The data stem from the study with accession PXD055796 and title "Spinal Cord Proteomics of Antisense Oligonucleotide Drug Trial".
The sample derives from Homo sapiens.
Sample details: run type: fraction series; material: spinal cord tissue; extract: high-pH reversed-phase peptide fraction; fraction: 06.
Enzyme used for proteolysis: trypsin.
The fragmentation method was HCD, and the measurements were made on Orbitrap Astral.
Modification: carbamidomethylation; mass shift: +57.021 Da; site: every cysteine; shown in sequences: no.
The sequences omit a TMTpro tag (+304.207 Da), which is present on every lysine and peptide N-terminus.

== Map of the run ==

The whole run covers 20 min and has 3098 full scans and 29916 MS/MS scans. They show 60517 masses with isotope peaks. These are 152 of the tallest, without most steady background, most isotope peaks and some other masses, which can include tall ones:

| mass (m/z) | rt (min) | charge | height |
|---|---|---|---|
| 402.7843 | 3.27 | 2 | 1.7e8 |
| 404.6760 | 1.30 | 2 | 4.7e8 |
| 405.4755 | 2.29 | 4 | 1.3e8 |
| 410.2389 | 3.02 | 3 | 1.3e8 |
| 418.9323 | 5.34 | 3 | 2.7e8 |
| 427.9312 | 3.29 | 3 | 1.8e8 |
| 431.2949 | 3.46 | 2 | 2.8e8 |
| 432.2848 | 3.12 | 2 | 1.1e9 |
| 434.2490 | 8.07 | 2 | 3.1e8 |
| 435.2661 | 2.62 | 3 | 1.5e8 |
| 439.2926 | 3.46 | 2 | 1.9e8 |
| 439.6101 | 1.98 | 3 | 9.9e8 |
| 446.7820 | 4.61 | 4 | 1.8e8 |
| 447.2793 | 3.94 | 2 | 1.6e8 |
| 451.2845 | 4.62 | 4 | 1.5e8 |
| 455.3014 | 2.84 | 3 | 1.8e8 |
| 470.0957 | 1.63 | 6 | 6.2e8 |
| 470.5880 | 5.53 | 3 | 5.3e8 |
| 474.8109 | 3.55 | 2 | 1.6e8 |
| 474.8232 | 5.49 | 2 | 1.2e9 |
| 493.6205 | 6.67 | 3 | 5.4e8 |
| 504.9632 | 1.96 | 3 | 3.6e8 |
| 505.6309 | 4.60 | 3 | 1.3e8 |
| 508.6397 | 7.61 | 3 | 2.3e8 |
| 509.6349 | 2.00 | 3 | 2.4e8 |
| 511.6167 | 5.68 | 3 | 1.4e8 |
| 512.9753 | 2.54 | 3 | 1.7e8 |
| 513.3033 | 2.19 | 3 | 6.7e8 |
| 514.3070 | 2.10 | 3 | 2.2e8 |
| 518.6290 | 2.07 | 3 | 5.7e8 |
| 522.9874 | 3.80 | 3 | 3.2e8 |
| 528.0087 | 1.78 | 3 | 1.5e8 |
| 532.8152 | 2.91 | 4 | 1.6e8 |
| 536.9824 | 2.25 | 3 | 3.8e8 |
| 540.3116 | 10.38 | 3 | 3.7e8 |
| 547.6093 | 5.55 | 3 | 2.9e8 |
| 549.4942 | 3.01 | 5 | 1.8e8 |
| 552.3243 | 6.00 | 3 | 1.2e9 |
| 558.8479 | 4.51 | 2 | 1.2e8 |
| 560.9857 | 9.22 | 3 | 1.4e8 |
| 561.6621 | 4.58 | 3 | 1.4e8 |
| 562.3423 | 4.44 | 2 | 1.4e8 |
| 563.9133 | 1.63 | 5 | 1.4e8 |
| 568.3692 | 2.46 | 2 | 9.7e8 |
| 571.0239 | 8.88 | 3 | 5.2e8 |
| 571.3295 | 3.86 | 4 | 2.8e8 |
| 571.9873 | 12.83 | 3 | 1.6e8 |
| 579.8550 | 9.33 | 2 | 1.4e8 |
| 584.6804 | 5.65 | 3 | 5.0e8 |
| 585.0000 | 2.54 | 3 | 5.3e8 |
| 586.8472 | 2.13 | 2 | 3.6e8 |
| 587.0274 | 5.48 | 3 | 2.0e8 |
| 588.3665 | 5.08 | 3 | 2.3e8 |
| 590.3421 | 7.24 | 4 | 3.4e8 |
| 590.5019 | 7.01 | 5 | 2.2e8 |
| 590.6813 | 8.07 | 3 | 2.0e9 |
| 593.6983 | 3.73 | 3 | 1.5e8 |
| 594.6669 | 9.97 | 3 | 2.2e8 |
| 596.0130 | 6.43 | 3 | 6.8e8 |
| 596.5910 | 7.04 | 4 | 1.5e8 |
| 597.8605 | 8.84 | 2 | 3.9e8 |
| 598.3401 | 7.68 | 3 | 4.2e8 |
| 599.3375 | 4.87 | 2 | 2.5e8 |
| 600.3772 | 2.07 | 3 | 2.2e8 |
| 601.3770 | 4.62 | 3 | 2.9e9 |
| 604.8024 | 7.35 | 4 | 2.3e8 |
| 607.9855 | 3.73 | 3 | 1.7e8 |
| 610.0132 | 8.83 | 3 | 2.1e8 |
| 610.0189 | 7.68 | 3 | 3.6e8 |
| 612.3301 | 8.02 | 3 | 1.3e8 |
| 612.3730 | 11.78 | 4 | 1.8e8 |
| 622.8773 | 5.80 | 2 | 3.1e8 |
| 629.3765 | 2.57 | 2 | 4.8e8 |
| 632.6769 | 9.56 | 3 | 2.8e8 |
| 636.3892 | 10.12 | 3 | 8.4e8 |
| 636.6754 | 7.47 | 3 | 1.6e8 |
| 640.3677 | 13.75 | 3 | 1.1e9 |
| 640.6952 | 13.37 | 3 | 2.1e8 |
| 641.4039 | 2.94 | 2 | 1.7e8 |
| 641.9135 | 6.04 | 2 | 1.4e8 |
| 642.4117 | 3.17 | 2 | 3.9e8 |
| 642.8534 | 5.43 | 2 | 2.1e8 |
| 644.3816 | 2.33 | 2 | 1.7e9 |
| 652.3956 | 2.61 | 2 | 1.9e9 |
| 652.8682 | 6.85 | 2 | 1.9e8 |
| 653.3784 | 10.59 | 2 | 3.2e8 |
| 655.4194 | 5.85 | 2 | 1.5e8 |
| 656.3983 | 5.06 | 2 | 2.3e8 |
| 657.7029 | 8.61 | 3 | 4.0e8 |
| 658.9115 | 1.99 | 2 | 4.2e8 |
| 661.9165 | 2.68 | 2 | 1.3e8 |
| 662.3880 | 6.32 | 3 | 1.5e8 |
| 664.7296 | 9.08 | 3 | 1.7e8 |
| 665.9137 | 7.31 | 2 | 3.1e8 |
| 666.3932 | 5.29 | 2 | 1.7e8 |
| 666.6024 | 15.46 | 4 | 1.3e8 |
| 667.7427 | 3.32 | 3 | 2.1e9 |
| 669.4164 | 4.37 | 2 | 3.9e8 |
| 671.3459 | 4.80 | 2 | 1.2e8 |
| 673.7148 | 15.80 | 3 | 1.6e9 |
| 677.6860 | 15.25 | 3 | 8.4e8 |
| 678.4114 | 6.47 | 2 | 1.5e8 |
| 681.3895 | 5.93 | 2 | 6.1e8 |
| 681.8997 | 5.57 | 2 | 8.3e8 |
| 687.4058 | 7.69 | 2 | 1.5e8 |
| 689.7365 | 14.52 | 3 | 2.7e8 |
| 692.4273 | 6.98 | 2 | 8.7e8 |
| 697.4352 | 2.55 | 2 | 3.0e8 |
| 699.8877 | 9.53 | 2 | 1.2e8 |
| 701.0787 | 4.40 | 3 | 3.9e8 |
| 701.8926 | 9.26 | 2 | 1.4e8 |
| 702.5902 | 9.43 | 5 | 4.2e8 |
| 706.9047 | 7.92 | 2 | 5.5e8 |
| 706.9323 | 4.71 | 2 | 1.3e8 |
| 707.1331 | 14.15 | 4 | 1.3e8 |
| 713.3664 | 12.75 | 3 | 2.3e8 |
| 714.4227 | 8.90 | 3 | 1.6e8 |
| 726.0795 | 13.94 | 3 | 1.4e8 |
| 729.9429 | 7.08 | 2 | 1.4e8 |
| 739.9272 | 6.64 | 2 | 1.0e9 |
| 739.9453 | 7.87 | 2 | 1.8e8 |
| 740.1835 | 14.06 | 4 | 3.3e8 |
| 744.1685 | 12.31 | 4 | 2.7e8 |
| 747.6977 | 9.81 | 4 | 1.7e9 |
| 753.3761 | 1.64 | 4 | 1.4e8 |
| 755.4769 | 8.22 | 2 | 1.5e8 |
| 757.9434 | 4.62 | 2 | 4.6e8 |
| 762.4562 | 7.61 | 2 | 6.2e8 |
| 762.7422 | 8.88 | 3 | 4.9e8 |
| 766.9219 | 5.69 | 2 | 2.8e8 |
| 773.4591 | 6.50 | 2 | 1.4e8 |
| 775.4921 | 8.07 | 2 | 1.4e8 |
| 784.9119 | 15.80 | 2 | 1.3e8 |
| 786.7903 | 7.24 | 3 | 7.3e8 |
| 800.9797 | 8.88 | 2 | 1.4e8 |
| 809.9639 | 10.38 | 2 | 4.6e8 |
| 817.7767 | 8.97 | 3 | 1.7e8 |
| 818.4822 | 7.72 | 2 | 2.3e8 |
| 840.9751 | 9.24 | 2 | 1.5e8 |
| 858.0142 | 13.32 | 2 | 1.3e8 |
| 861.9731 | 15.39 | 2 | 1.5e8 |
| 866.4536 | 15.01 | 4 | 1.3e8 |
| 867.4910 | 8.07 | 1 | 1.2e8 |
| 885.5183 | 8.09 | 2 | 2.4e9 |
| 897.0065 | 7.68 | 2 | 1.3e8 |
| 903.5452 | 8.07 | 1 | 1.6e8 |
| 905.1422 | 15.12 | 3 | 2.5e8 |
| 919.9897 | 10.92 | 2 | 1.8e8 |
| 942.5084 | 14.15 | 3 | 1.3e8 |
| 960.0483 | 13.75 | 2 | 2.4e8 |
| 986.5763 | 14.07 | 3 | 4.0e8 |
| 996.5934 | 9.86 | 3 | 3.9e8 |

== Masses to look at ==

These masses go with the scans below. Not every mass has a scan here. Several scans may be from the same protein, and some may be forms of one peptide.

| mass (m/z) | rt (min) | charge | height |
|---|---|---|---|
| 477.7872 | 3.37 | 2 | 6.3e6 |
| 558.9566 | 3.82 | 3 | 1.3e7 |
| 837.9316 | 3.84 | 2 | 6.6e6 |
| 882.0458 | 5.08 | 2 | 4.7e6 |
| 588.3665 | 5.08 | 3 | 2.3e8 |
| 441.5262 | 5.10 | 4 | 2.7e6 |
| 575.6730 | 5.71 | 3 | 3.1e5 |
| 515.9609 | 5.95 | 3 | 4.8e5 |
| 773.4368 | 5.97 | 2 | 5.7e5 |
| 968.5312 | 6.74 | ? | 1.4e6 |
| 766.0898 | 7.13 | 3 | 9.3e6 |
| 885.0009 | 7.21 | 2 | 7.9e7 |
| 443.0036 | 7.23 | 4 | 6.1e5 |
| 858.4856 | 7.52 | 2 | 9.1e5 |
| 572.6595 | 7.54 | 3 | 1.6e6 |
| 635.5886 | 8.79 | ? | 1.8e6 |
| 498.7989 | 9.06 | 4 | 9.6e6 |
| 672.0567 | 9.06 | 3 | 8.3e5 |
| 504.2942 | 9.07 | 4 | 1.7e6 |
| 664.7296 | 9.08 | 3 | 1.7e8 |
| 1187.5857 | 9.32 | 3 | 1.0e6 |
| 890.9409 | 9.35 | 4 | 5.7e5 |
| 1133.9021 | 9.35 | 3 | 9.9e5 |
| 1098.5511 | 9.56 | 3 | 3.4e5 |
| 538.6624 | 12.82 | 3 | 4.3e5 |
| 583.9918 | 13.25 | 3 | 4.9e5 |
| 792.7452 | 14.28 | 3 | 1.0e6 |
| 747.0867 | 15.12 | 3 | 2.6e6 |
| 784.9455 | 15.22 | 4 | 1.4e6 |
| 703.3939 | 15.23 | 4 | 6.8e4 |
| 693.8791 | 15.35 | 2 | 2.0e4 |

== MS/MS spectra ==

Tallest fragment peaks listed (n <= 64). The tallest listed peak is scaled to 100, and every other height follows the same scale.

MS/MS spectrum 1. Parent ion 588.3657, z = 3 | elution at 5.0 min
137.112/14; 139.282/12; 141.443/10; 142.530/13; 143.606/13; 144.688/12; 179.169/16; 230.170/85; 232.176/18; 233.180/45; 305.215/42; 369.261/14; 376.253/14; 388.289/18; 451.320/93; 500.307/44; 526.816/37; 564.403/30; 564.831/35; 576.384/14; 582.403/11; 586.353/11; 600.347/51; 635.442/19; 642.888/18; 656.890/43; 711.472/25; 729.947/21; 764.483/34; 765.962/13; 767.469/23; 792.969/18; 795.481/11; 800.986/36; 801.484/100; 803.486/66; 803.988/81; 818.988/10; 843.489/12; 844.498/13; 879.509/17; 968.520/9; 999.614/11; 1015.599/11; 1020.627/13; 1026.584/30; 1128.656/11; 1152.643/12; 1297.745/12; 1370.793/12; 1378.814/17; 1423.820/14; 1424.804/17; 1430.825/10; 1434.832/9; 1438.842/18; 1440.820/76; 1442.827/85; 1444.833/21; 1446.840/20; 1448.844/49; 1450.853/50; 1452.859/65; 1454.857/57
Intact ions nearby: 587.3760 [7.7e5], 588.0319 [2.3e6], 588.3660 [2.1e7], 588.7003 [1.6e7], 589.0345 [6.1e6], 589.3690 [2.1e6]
Peak annotations: 451.320: y1 +K | 564.403: y2 +L | 635.442: y3 +A | 764.483: y4 +E | 879.509: y5 +D | 1026.584: y6 +F | 369.261: b1(2+) +K | 999.614: b3 +FD | 500.307: b3(2+) | 1128.656: b4 +E | 564.831: b4(2+) | 600.347: b5(2+) +A | 656.890: b6(2+) +L | 305.215: intact tag
Possible sequences: {"KFDEALK": 0.99}
From: ATP-dependent 6-phosphofructokinase, muscle type (PFKM, P08237)

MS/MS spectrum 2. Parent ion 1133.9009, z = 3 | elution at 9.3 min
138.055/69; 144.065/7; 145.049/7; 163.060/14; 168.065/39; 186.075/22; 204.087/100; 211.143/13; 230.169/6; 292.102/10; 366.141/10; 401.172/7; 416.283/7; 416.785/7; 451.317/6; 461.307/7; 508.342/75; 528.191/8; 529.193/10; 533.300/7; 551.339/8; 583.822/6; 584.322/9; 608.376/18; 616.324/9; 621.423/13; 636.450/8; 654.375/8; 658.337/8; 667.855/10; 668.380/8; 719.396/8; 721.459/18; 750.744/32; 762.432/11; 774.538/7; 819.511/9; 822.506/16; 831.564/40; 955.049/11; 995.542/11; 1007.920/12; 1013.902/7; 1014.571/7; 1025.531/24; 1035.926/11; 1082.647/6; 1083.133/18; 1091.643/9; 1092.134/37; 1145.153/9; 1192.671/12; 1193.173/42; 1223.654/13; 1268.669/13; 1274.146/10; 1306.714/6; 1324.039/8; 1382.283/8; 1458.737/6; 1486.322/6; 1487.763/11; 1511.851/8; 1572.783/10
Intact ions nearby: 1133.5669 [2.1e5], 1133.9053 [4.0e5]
Peak annotations: 451.317: y1 +K | 508.342: y2 +G | 621.423: y3 +I | 831.564: y5 +PL | 416.283: y5(2+) | 461.307: b2 +GV | 608.376: b3 +F | 721.459: b4 +I | 822.506: b5 +T | 1223.654: b9 | 138.055: HexNAc fragment oxonium | 144.065: HexNAc fragment oxonium | 168.065: HexNAc-2H2O oxonium | 186.075: HexNAc-H2O oxonium | 204.087: HexNAc oxonium | 366.141: HexHexNAc oxonium | 528.191: Hex2HexNAc oxonium | 1025.531: Y5(3+) | 1091.643: Y0(2+) | 1193.173: Y1(2+) | 211.143: internal PL | 416.785: y5(2+) 13C | 529.193: Hex2HexNAc oxonium 13C
Possible sequences: {"GVFITN[Glycan:HexNAc2Hex5]ETGQPLIGK via the M+1 peak": 0.90}
From: Lysosomal alpha-glucosidase (GAA, P10253)

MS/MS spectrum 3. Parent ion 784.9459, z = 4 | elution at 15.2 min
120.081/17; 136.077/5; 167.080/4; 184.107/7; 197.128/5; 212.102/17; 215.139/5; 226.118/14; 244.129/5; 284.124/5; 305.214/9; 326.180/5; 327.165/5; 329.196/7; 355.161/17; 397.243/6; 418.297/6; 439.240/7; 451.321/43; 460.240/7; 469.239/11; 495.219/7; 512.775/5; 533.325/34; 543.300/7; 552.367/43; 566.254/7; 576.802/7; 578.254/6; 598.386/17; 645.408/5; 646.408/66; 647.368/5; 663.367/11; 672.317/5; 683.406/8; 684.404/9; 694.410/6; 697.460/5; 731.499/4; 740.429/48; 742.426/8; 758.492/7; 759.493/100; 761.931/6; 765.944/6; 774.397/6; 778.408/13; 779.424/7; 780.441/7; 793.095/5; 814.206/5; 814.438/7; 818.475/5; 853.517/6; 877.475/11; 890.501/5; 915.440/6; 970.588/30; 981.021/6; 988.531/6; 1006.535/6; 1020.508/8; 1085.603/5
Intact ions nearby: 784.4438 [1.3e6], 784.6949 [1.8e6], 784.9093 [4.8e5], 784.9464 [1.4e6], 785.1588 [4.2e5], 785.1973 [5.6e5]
Peak annotations: 451.321: y1 +K | 552.367: y2 +T | 683.406: y3 +M | 740.429: y4 +G | 853.517: y5 +I | 418.297: b1 +I | 533.325: b2 +D | 646.408: b3 +I | 759.493: b4 +I | 970.588: b6 +PN | 818.475: y13-H2O(2+) | 890.501: b13-NH3(2+) | 731.499: a4 | 184.107: internal PN-CO | 197.128: internal TL-H2O | 212.102: internal PN | 215.139: internal TL | 305.214: intact tag | 684.404: y3 13C
Possible sequences: {"IDIIPNPQ[Deamidated]ERTLTLVDTGIGMTK via the M+2 peak": 0.85}
From: Heat shock protein HSP 90-beta (HSP90AB1, P08238)

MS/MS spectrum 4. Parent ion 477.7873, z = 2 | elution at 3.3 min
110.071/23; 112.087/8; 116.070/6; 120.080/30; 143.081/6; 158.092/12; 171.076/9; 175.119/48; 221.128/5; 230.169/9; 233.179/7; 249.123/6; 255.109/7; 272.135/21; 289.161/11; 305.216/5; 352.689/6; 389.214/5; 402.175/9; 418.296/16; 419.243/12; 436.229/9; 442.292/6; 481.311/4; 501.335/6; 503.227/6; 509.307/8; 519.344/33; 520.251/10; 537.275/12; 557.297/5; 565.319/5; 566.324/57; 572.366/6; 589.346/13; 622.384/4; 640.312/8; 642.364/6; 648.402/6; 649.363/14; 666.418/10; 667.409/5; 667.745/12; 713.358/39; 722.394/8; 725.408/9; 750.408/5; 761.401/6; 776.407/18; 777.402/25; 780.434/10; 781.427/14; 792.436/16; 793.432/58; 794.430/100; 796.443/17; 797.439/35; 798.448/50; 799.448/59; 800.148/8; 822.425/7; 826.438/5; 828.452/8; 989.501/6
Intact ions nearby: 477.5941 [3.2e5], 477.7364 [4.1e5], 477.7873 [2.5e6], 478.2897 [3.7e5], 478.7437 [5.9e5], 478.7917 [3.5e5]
Peak annotations: nothing assigned
Possible sequences: not identified

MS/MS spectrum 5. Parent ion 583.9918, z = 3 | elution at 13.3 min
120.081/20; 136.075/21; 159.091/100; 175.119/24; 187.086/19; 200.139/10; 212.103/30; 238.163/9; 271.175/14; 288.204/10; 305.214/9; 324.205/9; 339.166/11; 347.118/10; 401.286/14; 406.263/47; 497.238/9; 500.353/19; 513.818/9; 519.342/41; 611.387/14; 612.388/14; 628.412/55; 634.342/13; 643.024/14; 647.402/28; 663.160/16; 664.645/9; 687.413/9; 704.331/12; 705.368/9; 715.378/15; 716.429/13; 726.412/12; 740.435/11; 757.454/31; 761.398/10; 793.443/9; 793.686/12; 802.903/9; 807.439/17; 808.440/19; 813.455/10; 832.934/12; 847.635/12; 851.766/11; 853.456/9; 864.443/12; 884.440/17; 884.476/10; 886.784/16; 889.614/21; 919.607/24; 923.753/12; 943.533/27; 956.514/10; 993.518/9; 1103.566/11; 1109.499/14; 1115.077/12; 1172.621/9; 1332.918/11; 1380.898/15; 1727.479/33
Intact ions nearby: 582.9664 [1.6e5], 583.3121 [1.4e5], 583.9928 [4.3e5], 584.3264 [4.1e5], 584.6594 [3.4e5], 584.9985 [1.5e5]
Peak annotations: 175.119: y1 +R | 288.204: y2 +L | 401.286: y3 +L | 500.353: y4 +V | 628.412: y5 +Q | 757.454: y6 +E | 943.533: y7 +W | 1103.566: y8 +C | 406.263: b1 +T | 519.342: b2 +L | 647.402: b3 +Q | 807.439: b4 +C | 993.518: b5 +W | 271.175: y2-NH3 | 611.387: y5-NH3 | 740.435: y6-NH3 | 347.118: internal CW | 159.091: W immonium | 305.214: intact tag
Possible sequences: {"TLQCWEQVLLR": 0.99}
From: DmX-like protein 1 (DMXL1, Q9Y485)

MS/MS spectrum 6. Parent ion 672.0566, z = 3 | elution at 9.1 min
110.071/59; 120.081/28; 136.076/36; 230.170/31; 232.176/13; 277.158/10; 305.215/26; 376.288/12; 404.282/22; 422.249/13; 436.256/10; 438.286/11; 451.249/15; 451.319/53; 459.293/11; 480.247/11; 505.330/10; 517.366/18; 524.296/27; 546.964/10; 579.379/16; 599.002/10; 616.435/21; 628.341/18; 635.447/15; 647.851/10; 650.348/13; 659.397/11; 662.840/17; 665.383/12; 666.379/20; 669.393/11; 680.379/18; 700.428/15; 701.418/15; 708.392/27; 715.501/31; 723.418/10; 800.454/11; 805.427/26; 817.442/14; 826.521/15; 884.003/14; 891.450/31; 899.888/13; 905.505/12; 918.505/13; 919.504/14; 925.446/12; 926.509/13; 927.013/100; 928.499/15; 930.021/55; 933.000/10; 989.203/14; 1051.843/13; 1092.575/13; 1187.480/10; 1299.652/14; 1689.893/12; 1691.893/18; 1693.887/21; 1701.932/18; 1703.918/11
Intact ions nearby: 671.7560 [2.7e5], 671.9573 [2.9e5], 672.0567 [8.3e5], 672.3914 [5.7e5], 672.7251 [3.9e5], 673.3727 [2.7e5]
Peak annotations: 451.319: y1 +K | 635.447: y3 +LA | 422.249: y5(2+) +E[Cation:Na]G | 524.296: y7(2+) +GF | 1299.652: y9 +HD | 650.348: y9(2+) | 404.282: b1 +V | 517.366: b2 +L | 616.435: b3 +V | 715.501: b4 +V | 505.330: y2-NH3 | 376.288: a1 | 666.379: precursor-NH3(3+) | 110.071: H immonium | 120.081: F immonium | 305.215: intact tag
Possible sequences: {"VLVVHDGFEGLAK and a sodium ion in place of a proton (+21.982 Da), position not fixed by the fragments": 0.90}
From: ATP-dependent 6-phosphofructokinase, muscle type (PFKM, P08237)

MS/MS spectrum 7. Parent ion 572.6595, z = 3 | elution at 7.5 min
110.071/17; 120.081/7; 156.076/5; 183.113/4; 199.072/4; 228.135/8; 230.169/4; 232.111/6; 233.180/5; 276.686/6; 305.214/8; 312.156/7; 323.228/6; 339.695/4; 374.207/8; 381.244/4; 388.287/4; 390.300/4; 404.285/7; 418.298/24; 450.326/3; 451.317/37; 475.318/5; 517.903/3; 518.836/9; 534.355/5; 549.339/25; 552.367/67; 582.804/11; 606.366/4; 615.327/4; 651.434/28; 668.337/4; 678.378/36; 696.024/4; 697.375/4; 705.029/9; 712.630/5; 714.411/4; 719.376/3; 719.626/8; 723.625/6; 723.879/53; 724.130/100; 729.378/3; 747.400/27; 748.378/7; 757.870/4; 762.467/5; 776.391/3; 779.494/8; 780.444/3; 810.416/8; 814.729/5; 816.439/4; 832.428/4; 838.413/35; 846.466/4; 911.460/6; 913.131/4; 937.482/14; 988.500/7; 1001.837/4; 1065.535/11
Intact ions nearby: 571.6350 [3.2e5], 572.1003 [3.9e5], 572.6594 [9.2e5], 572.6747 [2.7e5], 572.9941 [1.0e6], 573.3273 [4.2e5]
Peak annotations: 451.317: y1 +K | 552.367: y2 +T | 276.686: y2(2+) | 651.434: y3 +V | 779.494: y4 +Q | 418.298: b1 +L | 549.339: b2 +M | 678.378: b3 +E | 838.413: b4 +C | 937.482: b5 +V | 1065.535: b6 +Q | 534.355: y2-H2O | 762.467: y4-NH3 | 381.244: y4-H2O(2+) | 390.300: a1 | 810.416: a4 | 228.135: internal VQ | 305.214: intact tag
Possible sequences: {"LMECVQVTK": 0.99}
From: ATP-dependent 6-phosphofructokinase, muscle type (PFKM, P08237)

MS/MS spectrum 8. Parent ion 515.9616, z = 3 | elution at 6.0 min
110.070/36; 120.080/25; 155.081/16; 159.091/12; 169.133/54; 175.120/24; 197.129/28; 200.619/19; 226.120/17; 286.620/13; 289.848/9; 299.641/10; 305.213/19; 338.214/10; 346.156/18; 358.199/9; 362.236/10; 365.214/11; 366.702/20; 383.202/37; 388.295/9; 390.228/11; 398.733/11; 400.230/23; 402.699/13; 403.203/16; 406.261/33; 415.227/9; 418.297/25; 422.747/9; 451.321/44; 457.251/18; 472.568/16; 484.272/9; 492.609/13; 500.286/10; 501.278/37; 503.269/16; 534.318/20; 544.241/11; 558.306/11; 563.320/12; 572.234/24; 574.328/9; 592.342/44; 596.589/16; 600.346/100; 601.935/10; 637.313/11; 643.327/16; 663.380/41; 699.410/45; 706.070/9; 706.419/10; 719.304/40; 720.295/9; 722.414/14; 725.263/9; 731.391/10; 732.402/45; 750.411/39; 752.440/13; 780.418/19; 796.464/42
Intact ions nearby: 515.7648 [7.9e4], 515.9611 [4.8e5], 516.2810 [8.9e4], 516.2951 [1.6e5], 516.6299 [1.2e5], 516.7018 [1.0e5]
Peak annotations: 175.120: y1 +R | 400.230: y4 +PGA | 200.619: y4(2+) | 501.278: y5 +T | 600.346: y6 +V | 699.410: y7 +V | 796.464: y8 +P | 398.733: y8(2+) | 406.261: b1 +T | 592.342: b2 +W | 663.380: b3 +A | 750.411: b4 +S | 383.202: y4-NH3 | 390.228: y8-NH3(2+) | 574.328: b2-H2O | 732.402: b4-H2O | 722.414: a4 | 155.081: internal PG | 169.133: internal PV-CO | 197.129: internal PV | 226.120: internal PGA | 159.091: W immonium | 305.213: intact tag
Possible sequences: {"TWASPVVTPGAR": 0.99}
From: Immunoglobulin superfamily member 1 (IGSF1, Q8N6C5)

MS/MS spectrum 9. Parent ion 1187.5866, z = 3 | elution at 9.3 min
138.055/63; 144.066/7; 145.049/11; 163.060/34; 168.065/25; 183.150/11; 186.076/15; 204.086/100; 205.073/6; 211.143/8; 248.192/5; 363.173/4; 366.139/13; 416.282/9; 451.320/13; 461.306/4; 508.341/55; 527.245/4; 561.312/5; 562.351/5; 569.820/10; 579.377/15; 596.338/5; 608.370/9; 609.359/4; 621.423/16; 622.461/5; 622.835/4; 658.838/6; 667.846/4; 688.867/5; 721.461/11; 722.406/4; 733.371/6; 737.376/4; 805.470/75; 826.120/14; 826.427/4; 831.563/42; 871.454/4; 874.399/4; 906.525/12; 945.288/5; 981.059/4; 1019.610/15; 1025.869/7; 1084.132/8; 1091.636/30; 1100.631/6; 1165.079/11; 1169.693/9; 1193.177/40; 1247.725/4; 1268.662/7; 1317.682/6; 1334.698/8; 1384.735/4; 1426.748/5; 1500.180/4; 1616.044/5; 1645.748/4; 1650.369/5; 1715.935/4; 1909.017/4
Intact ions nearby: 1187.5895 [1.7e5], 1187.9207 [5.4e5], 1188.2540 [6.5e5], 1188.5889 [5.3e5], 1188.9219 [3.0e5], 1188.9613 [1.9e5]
Peak annotations: 451.320: y1 +K | 508.341: y2 +G | 621.423: y3 +I | 831.563: y5 +PL | 416.282: y5(2+) | 461.306: b2 +GV | 608.370: b3 +F | 721.461: b4 +I | 1334.698: b10-NH3 | 138.055: HexNAc fragment oxonium | 144.066: HexNAc fragment oxonium | 168.065: HexNAc-2H2O oxonium | 186.076: HexNAc-H2O oxonium | 204.086: HexNAc oxonium | 366.139: HexHexNAc oxonium | 1091.636: Y0(2+) | 1193.177: Y1(2+) | 183.150: internal PL-CO | 211.143: internal PL
Possible sequences: {"GVFITN[Glycan:HexNAc2Hex6]ETGQPLIGK": 0.90}
From: Lysosomal alpha-glucosidase (GAA, P10253)

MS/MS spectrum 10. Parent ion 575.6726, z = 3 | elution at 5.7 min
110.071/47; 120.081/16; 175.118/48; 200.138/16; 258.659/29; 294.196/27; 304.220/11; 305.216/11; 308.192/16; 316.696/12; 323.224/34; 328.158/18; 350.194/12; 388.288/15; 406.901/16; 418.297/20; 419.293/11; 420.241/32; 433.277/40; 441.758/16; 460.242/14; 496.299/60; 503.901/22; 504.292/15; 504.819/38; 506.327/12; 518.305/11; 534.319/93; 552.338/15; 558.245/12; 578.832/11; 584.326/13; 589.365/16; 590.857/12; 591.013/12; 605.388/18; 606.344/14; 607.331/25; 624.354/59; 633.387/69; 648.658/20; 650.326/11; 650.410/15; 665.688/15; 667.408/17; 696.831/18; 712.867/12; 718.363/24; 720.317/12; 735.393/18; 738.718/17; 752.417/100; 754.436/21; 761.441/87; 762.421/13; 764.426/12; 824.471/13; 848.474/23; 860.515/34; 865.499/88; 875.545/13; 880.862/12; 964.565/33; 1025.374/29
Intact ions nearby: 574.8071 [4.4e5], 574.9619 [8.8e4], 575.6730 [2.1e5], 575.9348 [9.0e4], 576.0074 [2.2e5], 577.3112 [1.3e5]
Peak annotations: 175.118: y1 +R | 496.299: y4 +ALH | 624.354: y5 +Q | 752.417: y6 +Q | 865.499: y7 +I | 964.565: y8 +V | 433.277: b1 +Q | 534.319: b2 +T | 633.387: b3 +V | 761.441: b4 +Q | 860.515: b5 +V | 607.331: y5-NH3 | 735.393: y6-NH3 | 848.474: y7-NH3 | 506.327: a2 | 605.388: a3 | 328.158: internal QQA | 110.071: H immonium
Possible sequences: {"QTVQVIQQALHR": 0.99}
From: Polyhomeotic-like protein 2 (PHC2, Q8IXK0)

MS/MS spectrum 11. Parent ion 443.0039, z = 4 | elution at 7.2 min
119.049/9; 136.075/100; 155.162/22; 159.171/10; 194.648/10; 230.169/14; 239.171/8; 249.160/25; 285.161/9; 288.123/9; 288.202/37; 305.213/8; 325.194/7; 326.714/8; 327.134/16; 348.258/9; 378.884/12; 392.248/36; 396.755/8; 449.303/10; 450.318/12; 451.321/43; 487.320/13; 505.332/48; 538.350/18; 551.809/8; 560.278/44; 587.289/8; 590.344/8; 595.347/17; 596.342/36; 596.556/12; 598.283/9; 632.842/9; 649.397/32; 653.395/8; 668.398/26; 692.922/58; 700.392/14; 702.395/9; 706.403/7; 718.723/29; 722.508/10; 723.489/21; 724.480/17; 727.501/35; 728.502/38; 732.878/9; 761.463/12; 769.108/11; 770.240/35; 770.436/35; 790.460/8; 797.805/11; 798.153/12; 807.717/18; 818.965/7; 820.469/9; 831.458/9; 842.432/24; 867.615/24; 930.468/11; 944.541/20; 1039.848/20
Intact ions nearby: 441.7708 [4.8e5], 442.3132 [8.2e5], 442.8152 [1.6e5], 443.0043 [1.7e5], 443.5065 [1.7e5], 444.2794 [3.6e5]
Peak annotations: 451.321: y1 +K | 538.350: y2 +S | 632.842: y8(2+) | 392.248: b1 +S | 505.332: b2 +I | 668.398: b3 +Y | 831.458: b4 +Y | 944.541: b5 +I | 325.194: y3-H2O(2+) | 706.403: y4-H2O | 487.320: b2-H2O | 136.075: Y immonium | 305.213: intact tag
Possible sequences: {"SIYYITGESK": 0.99}
From: Heat shock protein HSP 90-beta (HSP90AB1, P08238) (or a close relative)

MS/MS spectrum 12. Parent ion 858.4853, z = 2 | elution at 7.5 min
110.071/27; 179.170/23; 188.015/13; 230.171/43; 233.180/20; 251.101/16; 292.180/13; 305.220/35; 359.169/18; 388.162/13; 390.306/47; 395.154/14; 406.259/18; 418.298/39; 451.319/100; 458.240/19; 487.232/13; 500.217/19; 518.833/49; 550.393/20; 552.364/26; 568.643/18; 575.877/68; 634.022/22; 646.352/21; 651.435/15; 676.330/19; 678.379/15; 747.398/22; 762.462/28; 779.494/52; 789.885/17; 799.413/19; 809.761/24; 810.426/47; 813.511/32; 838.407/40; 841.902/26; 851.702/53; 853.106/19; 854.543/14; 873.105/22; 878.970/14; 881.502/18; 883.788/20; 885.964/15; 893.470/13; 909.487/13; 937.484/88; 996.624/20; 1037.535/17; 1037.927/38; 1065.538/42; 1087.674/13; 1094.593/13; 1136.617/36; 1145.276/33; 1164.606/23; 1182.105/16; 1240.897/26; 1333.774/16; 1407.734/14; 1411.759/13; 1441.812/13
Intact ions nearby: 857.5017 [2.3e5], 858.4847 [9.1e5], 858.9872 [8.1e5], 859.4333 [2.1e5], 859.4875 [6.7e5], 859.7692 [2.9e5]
Same neutral mass as scan 7, at another charge and at about the same time. Recurring here: that scan's b3, b4, b5, b6, y1, y2, y3 and y4.
Peak annotations: 451.319: y1 +K | 552.364: y2 +T | 651.435: y3 +V | 779.494: y4 +Q | 418.298: b1 +L | 678.379: b3 +ME | 838.407: b4 +C | 937.484: b5 +V | 1065.538: b6 +Q | 1164.606: b7 +V | 762.462: y4-NH3 | 390.306: a1 | 909.487: a5 | 1136.617: a7 | 388.162: internal CVQ | 487.232: internal CVQV
Possible sequences: {"LMECVQVTK": 0.99}
From: ATP-dependent 6-phosphofructokinase, muscle type (PFKM, P08237)

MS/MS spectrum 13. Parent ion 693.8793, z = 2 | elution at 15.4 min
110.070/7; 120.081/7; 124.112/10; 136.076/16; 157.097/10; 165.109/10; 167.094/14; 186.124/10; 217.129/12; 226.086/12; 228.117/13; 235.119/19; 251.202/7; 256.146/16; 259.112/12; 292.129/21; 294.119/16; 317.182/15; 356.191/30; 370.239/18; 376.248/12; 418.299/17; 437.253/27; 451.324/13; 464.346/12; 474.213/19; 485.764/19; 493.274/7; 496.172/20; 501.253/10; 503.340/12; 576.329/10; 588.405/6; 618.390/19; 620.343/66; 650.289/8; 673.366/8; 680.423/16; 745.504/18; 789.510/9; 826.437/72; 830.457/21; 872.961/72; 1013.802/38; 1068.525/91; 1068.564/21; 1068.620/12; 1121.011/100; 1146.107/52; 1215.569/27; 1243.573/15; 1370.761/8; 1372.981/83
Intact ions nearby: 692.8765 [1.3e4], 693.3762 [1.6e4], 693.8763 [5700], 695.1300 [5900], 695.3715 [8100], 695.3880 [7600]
Peak annotations: nothing assigned
Possible sequences: unknown

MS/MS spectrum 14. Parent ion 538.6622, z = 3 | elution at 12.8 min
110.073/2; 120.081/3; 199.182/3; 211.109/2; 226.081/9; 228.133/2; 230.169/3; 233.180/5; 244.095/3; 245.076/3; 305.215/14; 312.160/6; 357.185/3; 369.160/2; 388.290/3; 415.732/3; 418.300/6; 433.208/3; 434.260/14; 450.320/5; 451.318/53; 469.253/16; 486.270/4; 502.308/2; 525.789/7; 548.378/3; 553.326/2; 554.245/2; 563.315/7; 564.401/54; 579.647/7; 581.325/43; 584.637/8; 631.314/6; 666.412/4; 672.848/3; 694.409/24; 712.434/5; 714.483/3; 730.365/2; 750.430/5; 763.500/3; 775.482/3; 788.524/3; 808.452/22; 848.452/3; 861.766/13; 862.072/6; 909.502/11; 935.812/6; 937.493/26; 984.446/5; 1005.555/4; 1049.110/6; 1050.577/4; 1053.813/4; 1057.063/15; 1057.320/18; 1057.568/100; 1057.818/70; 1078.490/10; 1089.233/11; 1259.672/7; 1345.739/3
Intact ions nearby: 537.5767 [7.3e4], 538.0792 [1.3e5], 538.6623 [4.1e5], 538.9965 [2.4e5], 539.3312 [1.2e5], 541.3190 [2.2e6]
Peak annotations: 451.318: y1 +K | 564.401: y2 +L | 434.260: b1 +E | 581.325: b2 +F | 694.409: b3 +L | 808.452: b4 +N | 937.493: b5 +E | 1050.577: b6 +L | 788.524: y4-H2O | 563.315: b2-H2O | 553.326: a2 | 666.412: a3 | 909.502: a5 | 120.081: F immonium | 305.215: intact tag
Possible sequences: {"EFLNELLK": 0.99}
From: Ubiquitin-protein ligase E3C (UBE3C, Q15386)

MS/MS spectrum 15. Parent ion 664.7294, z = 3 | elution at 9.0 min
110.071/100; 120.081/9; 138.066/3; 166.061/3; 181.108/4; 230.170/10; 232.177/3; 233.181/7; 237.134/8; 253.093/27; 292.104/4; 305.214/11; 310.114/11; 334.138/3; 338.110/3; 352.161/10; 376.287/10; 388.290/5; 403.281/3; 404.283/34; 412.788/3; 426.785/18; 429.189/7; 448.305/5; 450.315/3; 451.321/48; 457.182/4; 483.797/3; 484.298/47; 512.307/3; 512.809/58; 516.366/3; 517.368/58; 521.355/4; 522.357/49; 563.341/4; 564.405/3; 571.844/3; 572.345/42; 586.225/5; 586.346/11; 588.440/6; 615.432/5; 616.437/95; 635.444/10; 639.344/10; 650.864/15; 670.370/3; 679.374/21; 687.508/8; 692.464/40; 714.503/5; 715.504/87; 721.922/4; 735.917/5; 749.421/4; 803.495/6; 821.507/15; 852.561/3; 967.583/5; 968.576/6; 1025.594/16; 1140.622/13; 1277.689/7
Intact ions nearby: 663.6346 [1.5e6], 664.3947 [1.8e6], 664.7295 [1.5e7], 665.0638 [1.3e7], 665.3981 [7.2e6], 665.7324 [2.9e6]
Relative to scan 6, this peptide measures about 21.98 Da lighter. Recurring here: scan 6's b1, b2, b3, b4, y1 and y3. Moved by the same mass, divided by the ion's charge: that scan's y9 to 1277.689, y9(2+) to 639.344.
Peak annotations: 451.321: y1 +K | 522.357: y2 +A | 635.444: y3 +L | 692.464: y4 +G | 821.507: y5 +E | 968.576: y6 +F | 1025.594: y7 +G | 1140.622: y8 +D | 1277.689: y9 +H | 639.344: y9(2+) | 404.283: b1 +V | 517.368: b2 +L | 616.437: b3 +V | 715.504: b4 +V | 852.561: b5 +H | 426.785: b5(2+) | 967.583: b6 +D | 484.298: b6(2+) | 512.809: b7(2+) +G | 586.346: b8(2+) +F | 650.864: b9(2+) +E | 679.374: b10(2+) +G | 735.917: b11(2+) +L | 803.495: y5-H2O | 670.370: b10-H2O(2+) | 376.287: a1 | 588.440: a3 | 687.508: a4 | 237.134: internal VH | 253.093: internal HD | 310.114: internal HDG | 334.138: internal GFE | 352.161: internal VHD | 457.182: internal HDGF | 110.071: H immonium | 120.081: F immonium | 305.214: intact tag
Possible sequences: {"VLVVHDGFEGLAK": 0.99}
From: ATP-dependent 6-phosphofructokinase, muscle type (PFKM, P08237)

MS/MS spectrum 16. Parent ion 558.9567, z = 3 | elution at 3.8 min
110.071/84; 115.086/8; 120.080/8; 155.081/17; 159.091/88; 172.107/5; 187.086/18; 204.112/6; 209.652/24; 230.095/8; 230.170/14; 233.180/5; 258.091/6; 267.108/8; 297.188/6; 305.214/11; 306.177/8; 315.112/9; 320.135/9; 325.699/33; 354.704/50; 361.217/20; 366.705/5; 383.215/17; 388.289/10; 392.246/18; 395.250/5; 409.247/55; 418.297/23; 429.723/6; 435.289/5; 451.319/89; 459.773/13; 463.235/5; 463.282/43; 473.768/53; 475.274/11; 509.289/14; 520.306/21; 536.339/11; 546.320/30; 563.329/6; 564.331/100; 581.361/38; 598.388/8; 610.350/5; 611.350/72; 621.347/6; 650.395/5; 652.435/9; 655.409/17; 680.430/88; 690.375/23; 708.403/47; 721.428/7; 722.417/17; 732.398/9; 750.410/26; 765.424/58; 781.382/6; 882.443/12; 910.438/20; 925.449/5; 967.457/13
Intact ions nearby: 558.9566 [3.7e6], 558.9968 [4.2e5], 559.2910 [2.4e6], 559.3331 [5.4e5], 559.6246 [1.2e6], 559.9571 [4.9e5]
Peak annotations: 451.319: y1 +K | 611.350: y2 +C | 306.177: y2(2+) | 708.403: y3 +P | 354.704: y3(2+) | 765.424: y4 +G | 383.215: y4(2+) | 925.449: y5 +C | 463.235: y5(2+) | 392.246: b1 +S | 463.282: b2 +A | 564.331: b3 +T | 750.410: b4 +W | 910.438: b5 +C | 967.457: b6 +G | 546.320: b3-H2O | 732.398: b4-H2O | 435.289: a2 | 536.339: a3 | 722.417: a4 | 882.443: a5 | 155.081: internal GP | 230.095: internal PC-CO | 258.091: internal PC | 315.112: internal CGP | 159.091: W immonium | 305.214: intact tag
Possible sequences: {"SATWCGPCK": 0.99}
From: Thioredoxin (TXN, P10599)

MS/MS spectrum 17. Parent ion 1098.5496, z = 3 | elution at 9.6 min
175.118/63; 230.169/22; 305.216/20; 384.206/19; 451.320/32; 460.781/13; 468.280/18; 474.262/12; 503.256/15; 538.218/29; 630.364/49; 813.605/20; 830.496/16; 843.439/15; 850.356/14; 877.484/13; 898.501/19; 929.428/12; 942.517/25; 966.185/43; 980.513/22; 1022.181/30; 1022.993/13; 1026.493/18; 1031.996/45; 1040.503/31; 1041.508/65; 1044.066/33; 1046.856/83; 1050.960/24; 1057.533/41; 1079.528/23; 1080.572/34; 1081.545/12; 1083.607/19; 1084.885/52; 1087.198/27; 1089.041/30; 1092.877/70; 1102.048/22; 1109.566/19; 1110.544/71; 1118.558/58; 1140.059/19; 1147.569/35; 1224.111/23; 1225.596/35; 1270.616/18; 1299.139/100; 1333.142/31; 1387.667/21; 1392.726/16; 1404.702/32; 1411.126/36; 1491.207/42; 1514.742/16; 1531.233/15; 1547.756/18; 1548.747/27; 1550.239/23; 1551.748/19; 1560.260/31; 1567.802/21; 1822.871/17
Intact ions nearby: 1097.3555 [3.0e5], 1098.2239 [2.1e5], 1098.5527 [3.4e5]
Peak annotations: 175.118: y1 +R | 630.364: y5 | 503.256: y8(2+) +PYD | 1118.558: y21(2+) | 1225.596: y23(2+) +VD | 468.280: b1 +Y | 843.439: b4 +MMI | 942.517: b5 +V | 1057.533: b6 +D | 1109.566: y21-H2O(2+) | 1387.667: b23-H2O(2+)
Possible sequences: {"YMMIVDPAISSSGPAGSYRPYDEGLRR via the M+1 peak": 0.90}
From: Lysosomal alpha-glucosidase (GAA, P10253)

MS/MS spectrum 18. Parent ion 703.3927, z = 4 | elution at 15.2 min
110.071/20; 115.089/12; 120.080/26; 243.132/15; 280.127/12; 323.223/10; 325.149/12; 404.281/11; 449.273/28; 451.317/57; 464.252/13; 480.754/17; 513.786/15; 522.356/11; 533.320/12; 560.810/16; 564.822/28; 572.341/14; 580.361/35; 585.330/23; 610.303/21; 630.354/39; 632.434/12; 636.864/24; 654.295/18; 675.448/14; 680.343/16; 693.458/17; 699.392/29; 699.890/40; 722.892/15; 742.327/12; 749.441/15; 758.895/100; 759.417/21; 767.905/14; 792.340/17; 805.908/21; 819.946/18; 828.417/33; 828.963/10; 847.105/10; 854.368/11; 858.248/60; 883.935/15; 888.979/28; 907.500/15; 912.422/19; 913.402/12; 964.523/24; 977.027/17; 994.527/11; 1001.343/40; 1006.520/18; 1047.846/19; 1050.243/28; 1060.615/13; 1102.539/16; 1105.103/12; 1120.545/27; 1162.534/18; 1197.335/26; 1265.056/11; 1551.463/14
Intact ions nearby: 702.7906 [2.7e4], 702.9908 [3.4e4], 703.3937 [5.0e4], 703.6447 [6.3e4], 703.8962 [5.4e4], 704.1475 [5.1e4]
Peak annotations: 451.317: y1 +K | 580.361: y2 +E | 449.273: b5(2+) | 572.341: b7(2+) +VF | 636.864: b8(2+) +E | 758.895: b10(2+) +ED | 888.979: b12(2+) +FI | 110.071: H immonium | 120.080: F immonium
Possible sequences: {"TQLLHVFEEDFILNNLEK": 0.90}
From: DmX-like protein 1 (DMXL1, Q9Y485)

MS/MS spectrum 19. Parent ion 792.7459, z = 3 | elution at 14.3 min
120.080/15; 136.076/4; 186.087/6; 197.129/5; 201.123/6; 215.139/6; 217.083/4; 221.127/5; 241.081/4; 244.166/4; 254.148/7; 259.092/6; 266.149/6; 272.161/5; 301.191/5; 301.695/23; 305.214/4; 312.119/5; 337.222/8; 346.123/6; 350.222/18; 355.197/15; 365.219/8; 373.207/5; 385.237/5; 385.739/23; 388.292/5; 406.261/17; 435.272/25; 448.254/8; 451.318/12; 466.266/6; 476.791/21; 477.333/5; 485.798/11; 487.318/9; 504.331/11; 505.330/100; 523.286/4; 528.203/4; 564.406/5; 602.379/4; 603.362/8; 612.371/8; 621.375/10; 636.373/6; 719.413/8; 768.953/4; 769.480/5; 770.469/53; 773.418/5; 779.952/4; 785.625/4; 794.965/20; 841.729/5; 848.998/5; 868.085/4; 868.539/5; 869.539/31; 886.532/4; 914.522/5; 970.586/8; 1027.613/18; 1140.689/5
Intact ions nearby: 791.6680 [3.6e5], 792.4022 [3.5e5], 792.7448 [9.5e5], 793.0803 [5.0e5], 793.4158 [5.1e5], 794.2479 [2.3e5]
Peak annotations: 406.261: b1 +T | 505.330: b2 +V | 602.379: b3 +P | 770.469: b5 +PA | 869.539: b6 +V | 487.318: b2-H2O | 477.333: a2 | 254.148: internal VPG | 266.149: internal PPA | 346.123: internal SEE | 355.197: internal PGVT | 365.219: internal VPPA | 120.080: F immonium | 305.214: intact tag
Possible sequences: {"TVPPAVPGVTFLSGGQSEEEA": 0.90}
From: Fructose-bisphosphate aldolase C (ALDOC, P09972)

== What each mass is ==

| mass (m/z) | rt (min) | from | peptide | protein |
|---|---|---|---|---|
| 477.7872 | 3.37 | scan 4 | unassigned | - |
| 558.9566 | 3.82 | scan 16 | SATWCGPCK | TXN |
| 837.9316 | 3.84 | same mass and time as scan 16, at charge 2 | SATWCGPCK | TXN |
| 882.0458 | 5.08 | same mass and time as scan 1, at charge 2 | KFDEALK | PFKM |
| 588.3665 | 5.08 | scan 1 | KFDEALK | PFKM |
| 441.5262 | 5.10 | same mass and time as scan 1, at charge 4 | KFDEALK | PFKM |
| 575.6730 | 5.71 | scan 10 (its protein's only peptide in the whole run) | QTVQVIQQALHR | PHC2 (rests on one peptide) |
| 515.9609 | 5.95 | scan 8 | TWASPVVTPGAR | IGSF1 |
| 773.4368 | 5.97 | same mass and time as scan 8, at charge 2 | TWASPVVTPGAR | IGSF1 |
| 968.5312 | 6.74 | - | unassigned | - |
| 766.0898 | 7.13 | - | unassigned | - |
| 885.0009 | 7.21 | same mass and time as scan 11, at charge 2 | SIYYITGESK | HSP90AB1 (or a close relative) |
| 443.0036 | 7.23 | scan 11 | SIYYITGESK | HSP90AB1 (or a close relative) |
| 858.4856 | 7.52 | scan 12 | LMECVQVTK | PFKM |
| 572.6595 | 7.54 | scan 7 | LMECVQVTK | PFKM |
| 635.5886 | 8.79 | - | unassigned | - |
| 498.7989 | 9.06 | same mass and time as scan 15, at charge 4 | VLVVHDGFEGLAK | PFKM |
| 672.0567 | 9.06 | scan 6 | VLVVHDGFEGLAK plus a sodium ion in place of a proton (+21.982 Da), site not determined | PFKM |
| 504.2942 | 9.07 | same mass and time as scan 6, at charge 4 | VLVVHDGFEGLAK plus a sodium ion in place of a proton (+21.982 Da), site not determined | PFKM |
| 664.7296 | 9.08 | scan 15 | VLVVHDGFEGLAK | PFKM |
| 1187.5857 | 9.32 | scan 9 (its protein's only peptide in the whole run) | GVFITN[Glycan:HexNAc2Hex6]ETGQPLIGK | GAA (rests on one peptide) |
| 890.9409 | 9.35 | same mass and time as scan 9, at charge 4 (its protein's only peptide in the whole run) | GVFITN[Glycan:HexNAc2Hex6]ETGQPLIGK | GAA (rests on one peptide) |
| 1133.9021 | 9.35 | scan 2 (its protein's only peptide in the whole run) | GVFITN[Glycan:HexNAc2Hex5]ETGQPLIGK via the M+1 peak | GAA (rests on one peptide) |
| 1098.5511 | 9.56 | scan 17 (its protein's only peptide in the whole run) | YMMIVDPAISSSGPAGSYRPYDEGLRR via the M+1 peak | GAA (rests on one peptide) |
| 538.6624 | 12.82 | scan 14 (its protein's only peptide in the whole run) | EFLNELLK | UBE3C (rests on one peptide) |
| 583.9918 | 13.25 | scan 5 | TLQCWEQVLLR | DMXL1 |
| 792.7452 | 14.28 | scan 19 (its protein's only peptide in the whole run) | TVPPAVPGVTFLSGGQSEEEA | ALDOC (rests on one peptide) |
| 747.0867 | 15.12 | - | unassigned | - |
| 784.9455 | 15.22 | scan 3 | IDIIPNPQ[Deamidated]ERTLTLVDTGIGMTK via the M+2 peak | HSP90AB1 |
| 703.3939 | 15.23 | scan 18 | TQLLHVFEEDFILNNLEK | DMXL1 |
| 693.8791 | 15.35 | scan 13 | unassigned | - |

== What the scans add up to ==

- Scans 1, 6, 7, 12 and 15: 3 peptides of ATP-dependent 6-phosphofructokinase, muscle type (PFKM, P08237). These scans cover residues 348-356, 366-372 and 433-445 of its 780 residues.
- Scans 2, 9 and 17: 2 peptides of Lysosomal alpha-glucosidase (GAA, P10253). These scans cover residues 438-479 of its 952 residues.
- Scans 3 and 11: 2 peptides of Heat shock protein HSP 90-beta (HSP90AB1, P08238). These scans cover residues 73-95 and 482-491 of its 724 residues. 1 of the peptides could also come from a close relative.
- Scans 5 and 18: 2 peptides of DmX-like protein 1 (DMXL1, Q9Y485). These scans cover residues 827-844 and 2529-2539 of its 3027 residues.